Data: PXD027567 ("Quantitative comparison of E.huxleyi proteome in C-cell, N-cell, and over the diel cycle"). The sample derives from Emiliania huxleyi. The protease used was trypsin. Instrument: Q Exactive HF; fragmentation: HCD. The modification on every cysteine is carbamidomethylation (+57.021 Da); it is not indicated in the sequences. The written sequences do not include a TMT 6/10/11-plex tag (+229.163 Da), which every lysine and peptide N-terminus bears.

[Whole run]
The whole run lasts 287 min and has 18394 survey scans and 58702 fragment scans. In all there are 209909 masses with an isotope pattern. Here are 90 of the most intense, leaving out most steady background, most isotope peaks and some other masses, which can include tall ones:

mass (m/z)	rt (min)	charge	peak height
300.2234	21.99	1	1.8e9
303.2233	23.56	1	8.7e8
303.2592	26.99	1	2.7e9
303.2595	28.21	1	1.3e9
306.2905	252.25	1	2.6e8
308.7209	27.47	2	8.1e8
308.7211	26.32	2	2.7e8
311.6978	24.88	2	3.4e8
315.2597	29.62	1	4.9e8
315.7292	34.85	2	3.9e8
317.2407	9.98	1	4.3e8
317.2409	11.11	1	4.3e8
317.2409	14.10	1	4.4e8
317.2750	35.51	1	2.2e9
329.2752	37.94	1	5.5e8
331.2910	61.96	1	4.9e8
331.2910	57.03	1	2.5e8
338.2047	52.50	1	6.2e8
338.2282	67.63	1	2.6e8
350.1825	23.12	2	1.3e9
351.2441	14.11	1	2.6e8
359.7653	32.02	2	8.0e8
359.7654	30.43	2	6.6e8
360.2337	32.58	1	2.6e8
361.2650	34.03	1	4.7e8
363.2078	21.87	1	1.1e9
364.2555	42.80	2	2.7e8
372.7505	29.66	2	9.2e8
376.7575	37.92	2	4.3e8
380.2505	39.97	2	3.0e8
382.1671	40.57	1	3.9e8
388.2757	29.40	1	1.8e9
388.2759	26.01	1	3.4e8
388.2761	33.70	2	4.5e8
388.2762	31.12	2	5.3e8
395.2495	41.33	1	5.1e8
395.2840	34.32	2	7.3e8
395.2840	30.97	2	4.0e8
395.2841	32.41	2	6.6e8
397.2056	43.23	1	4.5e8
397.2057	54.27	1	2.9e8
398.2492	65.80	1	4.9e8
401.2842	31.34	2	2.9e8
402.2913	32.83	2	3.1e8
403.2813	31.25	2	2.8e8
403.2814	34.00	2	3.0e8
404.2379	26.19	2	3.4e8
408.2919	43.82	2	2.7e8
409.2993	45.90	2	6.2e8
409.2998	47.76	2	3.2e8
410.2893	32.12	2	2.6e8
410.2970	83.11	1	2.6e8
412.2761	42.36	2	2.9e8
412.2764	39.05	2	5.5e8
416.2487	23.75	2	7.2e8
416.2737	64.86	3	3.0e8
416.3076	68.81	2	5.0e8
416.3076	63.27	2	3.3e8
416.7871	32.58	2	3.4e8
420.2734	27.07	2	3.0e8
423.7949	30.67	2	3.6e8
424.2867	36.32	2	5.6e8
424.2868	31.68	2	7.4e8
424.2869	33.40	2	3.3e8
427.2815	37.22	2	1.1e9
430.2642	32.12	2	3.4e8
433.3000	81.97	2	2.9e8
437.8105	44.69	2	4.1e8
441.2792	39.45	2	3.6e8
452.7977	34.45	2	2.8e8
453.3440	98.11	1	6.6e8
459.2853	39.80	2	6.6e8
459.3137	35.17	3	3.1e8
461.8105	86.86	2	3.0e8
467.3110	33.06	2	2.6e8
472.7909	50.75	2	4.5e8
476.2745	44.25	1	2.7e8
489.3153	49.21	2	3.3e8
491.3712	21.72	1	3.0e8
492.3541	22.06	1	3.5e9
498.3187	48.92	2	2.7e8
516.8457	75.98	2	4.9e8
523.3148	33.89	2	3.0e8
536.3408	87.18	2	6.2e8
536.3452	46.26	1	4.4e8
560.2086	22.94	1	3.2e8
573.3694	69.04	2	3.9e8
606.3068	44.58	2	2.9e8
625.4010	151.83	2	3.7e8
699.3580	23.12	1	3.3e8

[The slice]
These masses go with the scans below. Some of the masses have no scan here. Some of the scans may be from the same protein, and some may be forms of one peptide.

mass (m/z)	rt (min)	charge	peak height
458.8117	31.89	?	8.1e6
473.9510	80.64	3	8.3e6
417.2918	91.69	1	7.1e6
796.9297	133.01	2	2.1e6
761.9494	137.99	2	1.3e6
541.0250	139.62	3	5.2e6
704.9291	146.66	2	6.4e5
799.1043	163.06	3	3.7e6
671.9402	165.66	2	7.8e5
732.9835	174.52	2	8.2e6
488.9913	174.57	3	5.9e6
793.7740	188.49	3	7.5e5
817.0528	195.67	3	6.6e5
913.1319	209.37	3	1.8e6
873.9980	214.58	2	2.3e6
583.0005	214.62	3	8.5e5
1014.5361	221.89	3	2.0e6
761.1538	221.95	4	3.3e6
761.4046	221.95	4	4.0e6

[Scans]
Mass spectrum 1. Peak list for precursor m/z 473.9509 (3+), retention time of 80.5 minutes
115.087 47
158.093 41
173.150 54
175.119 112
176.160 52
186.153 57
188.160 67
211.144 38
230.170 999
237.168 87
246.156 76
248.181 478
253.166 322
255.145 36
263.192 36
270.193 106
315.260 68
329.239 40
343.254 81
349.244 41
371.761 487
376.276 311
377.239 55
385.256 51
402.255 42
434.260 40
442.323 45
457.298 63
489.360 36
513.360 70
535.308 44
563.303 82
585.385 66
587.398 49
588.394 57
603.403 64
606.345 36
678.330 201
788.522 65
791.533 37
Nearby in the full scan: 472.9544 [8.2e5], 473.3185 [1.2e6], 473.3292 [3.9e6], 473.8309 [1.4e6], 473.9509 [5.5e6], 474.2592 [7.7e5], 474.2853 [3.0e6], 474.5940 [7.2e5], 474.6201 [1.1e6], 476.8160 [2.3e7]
Best hit: FGEDLRPK
How sure: 0.85
Runners-up: -
Matched peaks: 230.170 tag ion, 371.761 y4 2+, 376.276 y1, 678.330 b4, 237.168 y2 2+, 563.303 b3, 377.239 b1, 535.308 a3, 349.244 a1, 434.260 b2

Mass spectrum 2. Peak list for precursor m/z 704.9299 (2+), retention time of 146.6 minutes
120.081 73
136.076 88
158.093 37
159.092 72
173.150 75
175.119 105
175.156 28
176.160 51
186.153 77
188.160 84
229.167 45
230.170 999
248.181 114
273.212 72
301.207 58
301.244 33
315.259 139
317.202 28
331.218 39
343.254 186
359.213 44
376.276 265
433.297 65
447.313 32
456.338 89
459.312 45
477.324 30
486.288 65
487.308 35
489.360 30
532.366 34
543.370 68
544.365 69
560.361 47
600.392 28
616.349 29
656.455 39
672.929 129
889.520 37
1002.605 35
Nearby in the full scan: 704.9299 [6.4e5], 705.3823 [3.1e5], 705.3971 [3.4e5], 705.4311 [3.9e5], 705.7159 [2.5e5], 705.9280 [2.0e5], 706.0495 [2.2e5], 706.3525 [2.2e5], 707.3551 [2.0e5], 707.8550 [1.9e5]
Best hit: LLSLETM[Oxidation]K
How sure: 0.70
Runners-up: -
Matched peaks: 230.170 tag ion, 376.276 y1, 343.254 b1, 315.259 a1, 672.929 prec-CH4SO 2+, 456.338 b2, 543.370 b3, 560.361 y3-CH4SO, 459.312 y2-CH4SO, 656.455 b4, 889.520 y6-CH4SO, 1002.605 y7-CH4SO

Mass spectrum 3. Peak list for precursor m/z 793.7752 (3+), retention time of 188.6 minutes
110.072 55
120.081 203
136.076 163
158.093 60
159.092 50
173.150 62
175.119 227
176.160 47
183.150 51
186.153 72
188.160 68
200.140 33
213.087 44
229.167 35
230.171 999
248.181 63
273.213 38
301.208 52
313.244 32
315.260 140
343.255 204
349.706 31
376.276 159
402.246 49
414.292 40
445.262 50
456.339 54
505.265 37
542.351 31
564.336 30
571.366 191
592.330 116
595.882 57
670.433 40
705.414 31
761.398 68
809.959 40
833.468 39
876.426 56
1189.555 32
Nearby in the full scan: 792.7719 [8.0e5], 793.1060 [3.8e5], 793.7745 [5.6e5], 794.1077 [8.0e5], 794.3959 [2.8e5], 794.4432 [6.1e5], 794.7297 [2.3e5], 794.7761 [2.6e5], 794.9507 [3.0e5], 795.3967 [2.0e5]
Best hit: IIDVYKPTDDVMENLR
How sure: 0.98
Runners-up: -
Matched peaks: 230.171 tag ion, 175.119 y1, 343.255 b1, 571.366 b3, 136.076 immonium Y, 315.260 a1, 761.398 y6, 158.093 y1-NH3, 595.882 b6 2+, 876.426 y7, 456.339 b2, 402.246 y3, 809.959 b10 2+, 670.433 b4, 1189.555 y10

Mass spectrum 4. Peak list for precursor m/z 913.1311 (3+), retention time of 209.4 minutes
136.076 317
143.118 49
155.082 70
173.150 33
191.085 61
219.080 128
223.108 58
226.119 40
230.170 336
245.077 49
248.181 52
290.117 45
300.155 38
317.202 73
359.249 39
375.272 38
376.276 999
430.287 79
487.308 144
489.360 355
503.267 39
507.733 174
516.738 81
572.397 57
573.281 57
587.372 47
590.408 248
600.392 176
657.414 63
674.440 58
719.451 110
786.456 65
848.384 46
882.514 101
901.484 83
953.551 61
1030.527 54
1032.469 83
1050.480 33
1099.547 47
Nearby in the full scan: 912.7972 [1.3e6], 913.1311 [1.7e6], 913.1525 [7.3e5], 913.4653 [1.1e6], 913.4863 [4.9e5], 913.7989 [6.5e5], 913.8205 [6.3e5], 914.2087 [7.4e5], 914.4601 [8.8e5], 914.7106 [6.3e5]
Best hit: SLGIGEDESYDGIM[Oxidation]AAYETLK with an M+1 precursor
How sure: 0.99
Runners-up: -
Matched peaks: 376.276 y1, 489.360 y2, 230.170 tag ion, 136.076 immonium Y, 590.408 y3, 600.392 b4, 487.308 b3, 219.080 int. M[Oxidation]A, 719.451 y4, 882.514 y5, 901.484 b7, 430.287 b2, 317.202 b1, 786.456 b6, 657.414 b5, 953.551 y6, 191.085 int. M[Oxidation]A-CO, 572.397 y3-H2O, 1030.527 b8, 245.077 int. ED, 1099.547 b9-H2O, 290.117 int. M[Oxidation]AA, 359.249 y1-NH3, 300.155 int. IGE

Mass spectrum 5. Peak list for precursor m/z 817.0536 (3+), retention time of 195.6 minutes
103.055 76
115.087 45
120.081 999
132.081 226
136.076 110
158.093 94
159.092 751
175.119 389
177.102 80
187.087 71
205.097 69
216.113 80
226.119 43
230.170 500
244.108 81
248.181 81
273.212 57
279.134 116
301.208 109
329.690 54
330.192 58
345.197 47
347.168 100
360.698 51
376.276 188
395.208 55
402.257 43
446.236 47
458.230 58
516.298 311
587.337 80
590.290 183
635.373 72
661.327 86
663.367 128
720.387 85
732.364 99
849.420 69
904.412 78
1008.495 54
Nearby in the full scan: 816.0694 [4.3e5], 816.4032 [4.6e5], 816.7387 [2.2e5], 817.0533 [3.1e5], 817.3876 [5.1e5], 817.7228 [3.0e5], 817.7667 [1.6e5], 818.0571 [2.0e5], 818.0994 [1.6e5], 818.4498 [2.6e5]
Best hit: ATNFGSGSGFGWFGDAAGSVGDR
How sure: 0.99
Runners-up: -
Matched peaks: 120.081 immonium F, 159.092 immonium W, 230.170 tag ion, 175.119 y1, 516.298 b3, 590.290 y6, 663.367 b4, 301.208 b1, 347.168 y3, 732.364 y8, 158.093 y1-NH3, 661.327 y7, 720.387 b5, 244.108 int. GW, 216.113 int. GW-CO, 177.102 int. FG-CO, 904.412 y10, 635.373 a4, 205.097 int. FG, 273.212 a1, 1008.495 b9, 446.236 y4, 402.257 b2

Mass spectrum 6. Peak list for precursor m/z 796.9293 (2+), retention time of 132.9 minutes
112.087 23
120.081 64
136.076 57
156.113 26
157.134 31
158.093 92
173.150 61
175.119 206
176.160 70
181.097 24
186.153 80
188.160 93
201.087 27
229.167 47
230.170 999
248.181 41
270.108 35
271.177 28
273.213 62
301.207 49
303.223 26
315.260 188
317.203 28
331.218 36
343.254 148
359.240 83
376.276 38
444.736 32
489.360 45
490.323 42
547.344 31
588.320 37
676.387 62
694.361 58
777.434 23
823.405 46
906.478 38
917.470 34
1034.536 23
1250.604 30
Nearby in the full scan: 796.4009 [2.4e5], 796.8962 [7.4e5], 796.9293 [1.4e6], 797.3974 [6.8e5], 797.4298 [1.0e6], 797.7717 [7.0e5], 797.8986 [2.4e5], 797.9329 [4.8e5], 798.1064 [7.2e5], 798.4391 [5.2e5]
Best hit: IFGETEQAEALR
How sure: 0.99
Runners-up: -
Matched peaks: 230.170 tag ion, 175.119 y1, 315.260 a1, 343.254 b1, 158.093 y1-NH3, 359.240 y3, 120.081 immonium F, 676.387 b4, 490.323 b2, 906.478 b6, 917.470 y8, 547.344 b3, 1250.604 y11, 271.177 y2-NH3, 777.434 b5, 112.087 immonium R-NH3, 1034.536 b7

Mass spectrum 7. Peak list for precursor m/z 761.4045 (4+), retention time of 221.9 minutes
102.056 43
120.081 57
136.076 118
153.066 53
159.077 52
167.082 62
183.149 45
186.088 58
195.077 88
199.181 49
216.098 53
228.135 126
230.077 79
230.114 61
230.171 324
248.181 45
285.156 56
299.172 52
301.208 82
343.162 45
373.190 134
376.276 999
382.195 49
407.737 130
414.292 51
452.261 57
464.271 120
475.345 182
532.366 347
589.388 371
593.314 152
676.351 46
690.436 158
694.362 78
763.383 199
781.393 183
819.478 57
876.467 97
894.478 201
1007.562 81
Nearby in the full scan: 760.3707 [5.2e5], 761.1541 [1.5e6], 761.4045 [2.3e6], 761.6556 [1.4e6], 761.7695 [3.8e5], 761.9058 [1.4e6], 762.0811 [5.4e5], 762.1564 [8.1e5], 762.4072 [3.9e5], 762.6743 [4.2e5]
Best hit: AYETSLLNDSCTQIINAVETGGVK with an M+1 precursor
How sure: 0.98
Runners-up: -
Matched peaks: 376.276 y1, 589.388 y4, 532.366 y3, 230.171 tag ion, 894.478 b6, 763.383 b5-H2O, 781.393 b5, 475.345 y2, 690.436 y5, 593.314 b3, 228.135 int. LN, 464.271 b2, 136.076 immonium Y, 876.467 b6-H2O, 301.208 b1, 1007.562 b7, 230.077 int. ND, 694.362 b4, 230.114 int. TQ, 186.088 int. NA, 819.478 y6, 285.156 int. NAV, 216.098 int. TGG, 299.172 int. INA, 159.077 int. TG, 676.351 b4-H2O, 343.162 int. LND, 102.056 immonium E

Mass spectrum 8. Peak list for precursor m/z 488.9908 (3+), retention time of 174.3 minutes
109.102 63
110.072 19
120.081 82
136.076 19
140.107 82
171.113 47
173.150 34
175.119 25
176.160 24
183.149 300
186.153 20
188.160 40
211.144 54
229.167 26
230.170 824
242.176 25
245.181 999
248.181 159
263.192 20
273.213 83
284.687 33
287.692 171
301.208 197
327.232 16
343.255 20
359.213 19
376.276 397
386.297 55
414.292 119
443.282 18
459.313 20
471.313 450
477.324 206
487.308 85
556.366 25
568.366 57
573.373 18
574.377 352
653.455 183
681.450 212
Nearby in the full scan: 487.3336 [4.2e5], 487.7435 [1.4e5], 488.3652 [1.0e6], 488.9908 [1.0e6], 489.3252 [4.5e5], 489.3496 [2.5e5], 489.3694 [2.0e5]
Best hit: AIGPIPLPTK
How sure: 0.99
Runners-up: -
Matched peaks: 230.170 tag ion, 471.313 b3, 376.276 y1, 574.377 y3, 183.149 int. PI-CO, 681.450 b5, 477.324 y2, 301.208 b1, 653.455 a5, 287.692 y3 2+, 414.292 b2, 273.213 a1, 568.366 b4, 386.297 a2, 211.144 int. PI, 171.113 int. IG, 556.366 y3-H2O, 459.313 y2-H2O

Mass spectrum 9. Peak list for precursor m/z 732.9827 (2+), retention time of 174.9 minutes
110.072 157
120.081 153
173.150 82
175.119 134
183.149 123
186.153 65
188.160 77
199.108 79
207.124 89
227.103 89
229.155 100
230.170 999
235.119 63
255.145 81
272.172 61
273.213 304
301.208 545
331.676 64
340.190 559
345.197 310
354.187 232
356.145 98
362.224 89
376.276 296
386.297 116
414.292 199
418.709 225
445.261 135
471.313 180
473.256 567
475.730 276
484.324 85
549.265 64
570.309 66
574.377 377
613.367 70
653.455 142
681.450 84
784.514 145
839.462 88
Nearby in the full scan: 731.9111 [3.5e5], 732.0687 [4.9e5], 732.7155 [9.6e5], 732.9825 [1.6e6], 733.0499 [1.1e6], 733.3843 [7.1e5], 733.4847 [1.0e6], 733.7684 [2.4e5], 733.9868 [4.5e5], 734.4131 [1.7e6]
Same neutral mass as scan 8, in a different charge state. Shared peaks include scan 8's b1, b2, b3, b5, y1 and y3.
Best hit: AIGPIPLPTK
How sure: 0.99
Runners-up: -
Matched peaks: 230.170 tag ion, 301.208 b1, 574.377 y3, 273.213 a1, 376.276 y1, 414.292 b2, 471.313 b3, 784.514 y5, 653.455 a5, 386.297 a2, 681.450 b5

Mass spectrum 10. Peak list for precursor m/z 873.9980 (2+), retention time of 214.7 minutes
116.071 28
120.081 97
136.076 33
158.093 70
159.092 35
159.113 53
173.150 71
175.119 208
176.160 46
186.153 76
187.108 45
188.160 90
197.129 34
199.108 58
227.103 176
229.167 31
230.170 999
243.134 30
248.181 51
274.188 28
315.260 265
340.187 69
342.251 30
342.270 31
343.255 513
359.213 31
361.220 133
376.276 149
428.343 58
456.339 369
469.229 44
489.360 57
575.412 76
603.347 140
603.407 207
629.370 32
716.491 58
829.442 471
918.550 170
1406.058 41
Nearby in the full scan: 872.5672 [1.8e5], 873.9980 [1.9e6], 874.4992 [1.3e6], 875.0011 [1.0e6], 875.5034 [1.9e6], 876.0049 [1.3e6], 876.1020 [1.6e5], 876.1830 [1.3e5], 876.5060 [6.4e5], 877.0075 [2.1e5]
Best hit: LLFLSDPEIESVR
How sure: 0.99
Runners-up: -
Matched peaks: 230.170 tag ion, 343.255 b1, 829.442 y7, 456.339 b2, 315.260 a1, 175.119 y1, 603.407 b3, 227.103 int. PE, 918.550 b6, 603.347 y5, 361.220 y3, 120.081 immonium F, 575.412 a3, 158.093 y1-NH3, 340.187 int. PEI, 428.343 a2, 716.491 b4, 199.108 int. PE-CO, 159.113 int. SV-CO, 187.108 int. SV, 469.229 int. PEIE, 243.134 int. EI, 274.188 y2

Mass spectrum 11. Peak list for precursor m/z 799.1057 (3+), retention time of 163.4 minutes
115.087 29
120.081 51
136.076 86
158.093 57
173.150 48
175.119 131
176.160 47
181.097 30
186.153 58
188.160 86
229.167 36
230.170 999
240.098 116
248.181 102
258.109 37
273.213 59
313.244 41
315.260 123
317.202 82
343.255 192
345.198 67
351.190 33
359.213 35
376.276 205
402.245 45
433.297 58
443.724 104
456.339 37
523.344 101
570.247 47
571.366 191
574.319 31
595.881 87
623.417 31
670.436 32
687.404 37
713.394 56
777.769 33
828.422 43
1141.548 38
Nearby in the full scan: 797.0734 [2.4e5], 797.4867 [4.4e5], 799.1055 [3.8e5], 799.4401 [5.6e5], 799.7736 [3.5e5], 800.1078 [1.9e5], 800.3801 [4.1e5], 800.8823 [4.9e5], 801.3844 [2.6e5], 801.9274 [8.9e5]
Against scan 3, the neutral mass is about 15.99 Da heavier. The peaks in common include scan 3's b1, b2, b3, b4, b6 2+, y1 and y3.
Best hit: IIDVYKPTDDVM[Oxidation]ENLR
How sure: 0.90
Runners-up: -
Matched peaks: 230.170 tag ion, 343.255 b1, 571.366 b3, 175.119 y1, 315.260 a1, 595.881 b6 2+, 136.076 immonium Y, 158.093 y1-NH3, 713.394 y6-CH4SO, 402.245 y3, 828.422 y7-CH4SO, 1141.548 y10-CH4SO, 456.339 b2, 777.769 prec-CH4SO 3+, 670.436 b4

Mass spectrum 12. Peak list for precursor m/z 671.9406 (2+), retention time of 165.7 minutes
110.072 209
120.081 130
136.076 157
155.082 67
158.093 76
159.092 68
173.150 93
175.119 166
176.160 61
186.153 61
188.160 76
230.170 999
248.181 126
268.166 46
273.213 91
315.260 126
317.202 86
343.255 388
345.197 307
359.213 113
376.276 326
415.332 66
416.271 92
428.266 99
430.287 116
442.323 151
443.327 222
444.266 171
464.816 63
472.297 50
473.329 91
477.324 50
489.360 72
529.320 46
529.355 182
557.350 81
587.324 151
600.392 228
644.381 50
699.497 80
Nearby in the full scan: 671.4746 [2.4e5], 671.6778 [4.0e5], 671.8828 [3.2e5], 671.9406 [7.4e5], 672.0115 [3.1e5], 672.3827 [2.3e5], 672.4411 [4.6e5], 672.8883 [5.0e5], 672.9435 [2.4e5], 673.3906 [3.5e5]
Best hit: DVISPLLK
How sure: 0.99
Runners-up: -
Matched peaks: 230.170 tag ion, 376.276 y1, 345.197 b1, 529.355 a3, 444.266 b2, 416.271 a2, 317.202 a1, 557.350 b3, 699.497 y4, 489.360 y2, 644.381 b4

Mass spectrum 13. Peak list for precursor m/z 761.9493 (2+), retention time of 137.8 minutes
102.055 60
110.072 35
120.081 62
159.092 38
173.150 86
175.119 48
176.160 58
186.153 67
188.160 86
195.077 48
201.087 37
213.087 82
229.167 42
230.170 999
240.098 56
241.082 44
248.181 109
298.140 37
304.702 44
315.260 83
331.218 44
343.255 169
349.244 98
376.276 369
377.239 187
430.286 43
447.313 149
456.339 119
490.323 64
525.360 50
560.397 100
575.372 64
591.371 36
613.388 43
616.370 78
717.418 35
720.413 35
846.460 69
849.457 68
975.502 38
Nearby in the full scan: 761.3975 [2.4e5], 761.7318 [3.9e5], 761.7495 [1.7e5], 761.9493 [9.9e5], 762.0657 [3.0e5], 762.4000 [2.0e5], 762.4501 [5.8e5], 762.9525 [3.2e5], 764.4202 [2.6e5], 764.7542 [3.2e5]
Best hit: FLTEEVAQK
How sure: 0.90
Runners-up: FLTEEVQAK, probability 0.05
The peaks leave doubt about the order of one residue pair.
Matched peaks, assuming the first: 230.170 tag ion, 376.276 y1, 377.239 b1, 349.244 a1, 849.457 b5, 490.323 b2, 575.372 y3, 120.081 immonium F, 102.055 immonium E, 591.371 b3, 720.413 b4

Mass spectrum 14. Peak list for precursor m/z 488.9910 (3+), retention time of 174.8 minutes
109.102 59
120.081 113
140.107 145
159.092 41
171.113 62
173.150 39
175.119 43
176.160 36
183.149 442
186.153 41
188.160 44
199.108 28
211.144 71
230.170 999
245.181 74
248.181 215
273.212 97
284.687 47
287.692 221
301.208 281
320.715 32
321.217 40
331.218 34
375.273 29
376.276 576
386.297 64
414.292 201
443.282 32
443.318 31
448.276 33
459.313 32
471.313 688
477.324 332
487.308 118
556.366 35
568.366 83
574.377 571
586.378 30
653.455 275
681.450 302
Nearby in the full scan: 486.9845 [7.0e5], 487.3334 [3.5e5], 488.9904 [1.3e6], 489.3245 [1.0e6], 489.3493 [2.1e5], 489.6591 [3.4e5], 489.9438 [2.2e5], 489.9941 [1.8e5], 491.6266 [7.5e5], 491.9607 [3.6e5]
The same neutral mass as scan 9, at another charge and at about the same time. Shared peaks include that scan's b1, b2, b3, b5, y1 and y3.
Best hit: AIGPIPLPTK
How sure: 0.99
Runners-up: -
Matched peaks: 230.170 tag ion, 471.313 b3, 376.276 y1, 574.377 y3, 183.149 int. PI-CO, 477.324 y2, 681.450 b5, 301.208 b1, 653.455 a5, 287.692 y3 2+, 414.292 b2, 273.212 a1, 568.366 b4, 211.144 int. PI, 386.297 a2, 171.113 int. IG, 556.366 y3-H2O, 459.313 y2-H2O, 443.318 a3, 199.108 int. PT

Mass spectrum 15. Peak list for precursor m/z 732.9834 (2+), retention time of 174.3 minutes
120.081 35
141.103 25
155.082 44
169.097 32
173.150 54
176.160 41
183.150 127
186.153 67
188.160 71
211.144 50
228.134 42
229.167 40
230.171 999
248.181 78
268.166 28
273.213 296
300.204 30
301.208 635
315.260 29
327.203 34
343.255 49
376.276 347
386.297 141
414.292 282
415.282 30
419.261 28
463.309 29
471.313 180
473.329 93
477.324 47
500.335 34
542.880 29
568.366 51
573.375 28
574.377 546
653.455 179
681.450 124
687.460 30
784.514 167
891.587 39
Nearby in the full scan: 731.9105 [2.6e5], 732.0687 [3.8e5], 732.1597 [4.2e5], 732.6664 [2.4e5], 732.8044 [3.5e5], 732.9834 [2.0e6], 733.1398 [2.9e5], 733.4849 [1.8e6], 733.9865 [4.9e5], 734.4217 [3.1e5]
The same neutral mass as scan 14, at another charge. Recurring here: that scan's b1, b2, b3, b4, b5, y1, y2 and y3.
Best hit: AIGPIPLPTK
How sure: 0.99
Runners-up: -
Matched peaks: 230.171 tag ion, 301.208 b1, 574.377 y3, 376.276 y1, 273.213 a1, 414.292 b2, 471.313 b3, 653.455 a5, 784.514 y5, 386.297 a2, 183.150 int. PI-CO, 681.450 b5, 568.366 b4, 211.144 int. PI, 477.324 y2, 155.082 int. GP, 891.587 b7, 687.460 y4, 268.166 int. IGP

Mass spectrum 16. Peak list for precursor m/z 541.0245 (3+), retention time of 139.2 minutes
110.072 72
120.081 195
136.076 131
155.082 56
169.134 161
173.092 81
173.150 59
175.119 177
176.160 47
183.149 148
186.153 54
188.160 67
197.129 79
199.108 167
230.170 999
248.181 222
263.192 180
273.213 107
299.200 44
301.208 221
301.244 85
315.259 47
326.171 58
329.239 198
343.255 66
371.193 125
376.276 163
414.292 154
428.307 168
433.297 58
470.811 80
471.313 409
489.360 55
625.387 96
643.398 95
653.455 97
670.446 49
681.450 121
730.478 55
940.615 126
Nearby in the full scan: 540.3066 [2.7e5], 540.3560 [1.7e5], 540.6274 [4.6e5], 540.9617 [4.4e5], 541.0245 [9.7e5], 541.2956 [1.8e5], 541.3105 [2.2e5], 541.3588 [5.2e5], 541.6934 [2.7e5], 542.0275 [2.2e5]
Compared with scan 15, the neutral mass is about 156.10 Da heavier. Shared peaks include that scan's b1, b2, b3 and b5. Shifted by that mass: scan 15's y3 to 730.478 (y4 here), y5 to 940.615 (y6 here).
Best hit: AIGPIPLPTKR
How sure: 0.99
Runners-up: -
Matched peaks: 230.170 tag ion, 471.313 b3, 301.208 b1, 175.119 y1, 414.292 b2, 940.615 y6, 681.450 b5, 273.213 a1, 653.455 a5, 470.811 y6 2+, 730.478 y4

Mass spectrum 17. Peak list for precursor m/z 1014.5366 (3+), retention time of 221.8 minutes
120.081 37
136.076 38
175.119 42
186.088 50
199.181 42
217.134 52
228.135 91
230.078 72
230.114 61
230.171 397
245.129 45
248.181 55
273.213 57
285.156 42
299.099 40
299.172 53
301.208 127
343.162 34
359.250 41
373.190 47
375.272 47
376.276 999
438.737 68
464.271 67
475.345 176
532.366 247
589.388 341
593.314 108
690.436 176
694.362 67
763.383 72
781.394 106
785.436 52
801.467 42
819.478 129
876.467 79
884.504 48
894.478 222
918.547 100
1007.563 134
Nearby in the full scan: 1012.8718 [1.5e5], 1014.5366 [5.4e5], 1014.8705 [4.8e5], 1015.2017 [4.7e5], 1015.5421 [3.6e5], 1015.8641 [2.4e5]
Best hit: AYETSLLNDSCTQIINAVETGGVK
How sure: 0.99
Runners-up: -
Matched peaks: 376.276 y1, 230.171 tag ion, 589.388 y4, 532.366 y3, 894.478 b6, 690.436 y5, 475.345 y2, 1007.563 b7, 819.478 y6, 301.208 b1, 593.314 b3, 781.394 b5, 918.547 y7, 228.135 int. LN, 876.467 b6-H2O, 230.078 int. ND, 763.383 b5-H2O, 694.362 b4, 464.271 b2, 230.114 int. TQ, 273.213 a1, 299.172 int. INA, 186.088 int. NA, 285.156 int. NAV, 801.467 y6-H2O, 359.250 y1-NH3, 136.076 immonium Y, 343.162 int. LND

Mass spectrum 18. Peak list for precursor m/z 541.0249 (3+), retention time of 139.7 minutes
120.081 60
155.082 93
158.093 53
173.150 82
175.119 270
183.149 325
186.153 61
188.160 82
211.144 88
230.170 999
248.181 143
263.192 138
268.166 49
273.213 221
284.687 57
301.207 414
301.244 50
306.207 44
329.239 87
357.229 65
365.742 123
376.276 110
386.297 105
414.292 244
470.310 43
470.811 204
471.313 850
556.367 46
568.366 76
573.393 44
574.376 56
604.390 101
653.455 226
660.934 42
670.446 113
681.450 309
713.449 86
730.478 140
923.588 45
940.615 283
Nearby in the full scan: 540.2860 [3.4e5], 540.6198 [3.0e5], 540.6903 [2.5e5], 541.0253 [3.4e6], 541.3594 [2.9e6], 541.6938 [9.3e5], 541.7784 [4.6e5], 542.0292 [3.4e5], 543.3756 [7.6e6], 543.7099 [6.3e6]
The same precursor as scan 16. Shared peaks include that scan's b1, b2, b3, b5, y1, y4, y6 and y6 2+.
Best hit: AIGPIPLPTKR
How sure: 0.99
Runners-up: -
Matched peaks: 230.170 tag ion, 471.313 b3, 301.207 b1, 183.149 int. PI-CO, 681.450 b5, 940.615 y6, 175.119 y1, 414.292 b2, 653.455 a5, 273.213 a1, 470.811 y6 2+, 730.478 y4, 365.742 y4 2+, 386.297 a2, 604.390 y9 2+, 155.082 int. GP, 211.144 int. PI, 713.449 y4-NH3, 568.366 b4, 357.229 y4-NH3 2+, 158.093 y1-NH3, 268.166 int. IGP, 556.367 int. PTK, 923.588 y6-NH3, 660.934 y10 2+

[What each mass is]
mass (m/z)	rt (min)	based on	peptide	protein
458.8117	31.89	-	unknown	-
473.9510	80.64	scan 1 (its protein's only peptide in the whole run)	FGEDLRPK	Uncharacterized protein (R1DJS3) (rests on one peptide)
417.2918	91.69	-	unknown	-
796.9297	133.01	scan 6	IFGETEQAEALR	Tim44-like domain-containing protein (A0A6V2NUU0)
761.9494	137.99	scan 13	FLTEEVAQK	Tim44-like domain-containing protein (A0A6V2NUU0)
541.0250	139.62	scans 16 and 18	AIGPIPLPTKR	rps10
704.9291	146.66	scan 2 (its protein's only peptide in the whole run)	LLSLETM[Oxidation]K (uncertain)	Activator of Hsp90 ATPase AHSA1-like N-terminal domain-containing protein (A0A7S3WHC9), if the peptide is right (rests on one peptide)
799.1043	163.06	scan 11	IIDVYKPTDDVM[Oxidation]ENLR	rps10
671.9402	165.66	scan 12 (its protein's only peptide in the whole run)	DVISPLLK	Sly1-1 (rests on one peptide)
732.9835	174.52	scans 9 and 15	AIGPIPLPTK	rps10
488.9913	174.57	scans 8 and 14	AIGPIPLPTK	rps10
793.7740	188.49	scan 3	IIDVYKPTDDVMENLR	rps10
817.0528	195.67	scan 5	ATNFGSGSGFGWFGDAAGSVGDR	Tim44-like domain-containing protein (A0A6V2NUU0)
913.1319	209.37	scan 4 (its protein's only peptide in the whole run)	SLGIGEDESYDGIM[Oxidation]AAYETLK with an M+1 precursor	Uncharacterized protein (R1DJS3) (rests on one peptide)
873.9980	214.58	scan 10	LLFLSDPEIESVR	Tim44-like domain-containing protein (A0A6V2NUU0)
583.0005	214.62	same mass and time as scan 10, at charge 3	LLFLSDPEIESVR	Tim44-like domain-containing protein (A0A6V2NUU0)
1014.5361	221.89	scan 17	AYETSLLNDSCTQIINAVETGGVK	rps10
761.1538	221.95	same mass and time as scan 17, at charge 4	AYETSLLNDSCTQIINAVETGGVK	rps10
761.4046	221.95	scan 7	AYETSLLNDSCTQIINAVETGGVK with an M+1 precursor	rps10

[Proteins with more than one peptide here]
- Scans 1 and 4: 2 peptides of Uncharacterized protein (EMIHUDRAFT_455268, R1DJS3). These scans cover residues 49-69 and 108-115 of its 254 residues.
- Scans 3, 7, 8, 9, 11, 14, 15, 16, 17 and 18: 4 peptides of Small ribosomal subunit protein uS10c (rps10, Q4G341). These scans cover residues 12-46 and 73-88 of its 103 residues.
- Scans 5, 6, 10 and 13: 4 peptides of Tim44-like domain-containing protein (EHUX00137_LOCUS10783, A0A6V2NUU0). These scans cover residues 31-65, 79-87 and 133-145 of its 249 residues.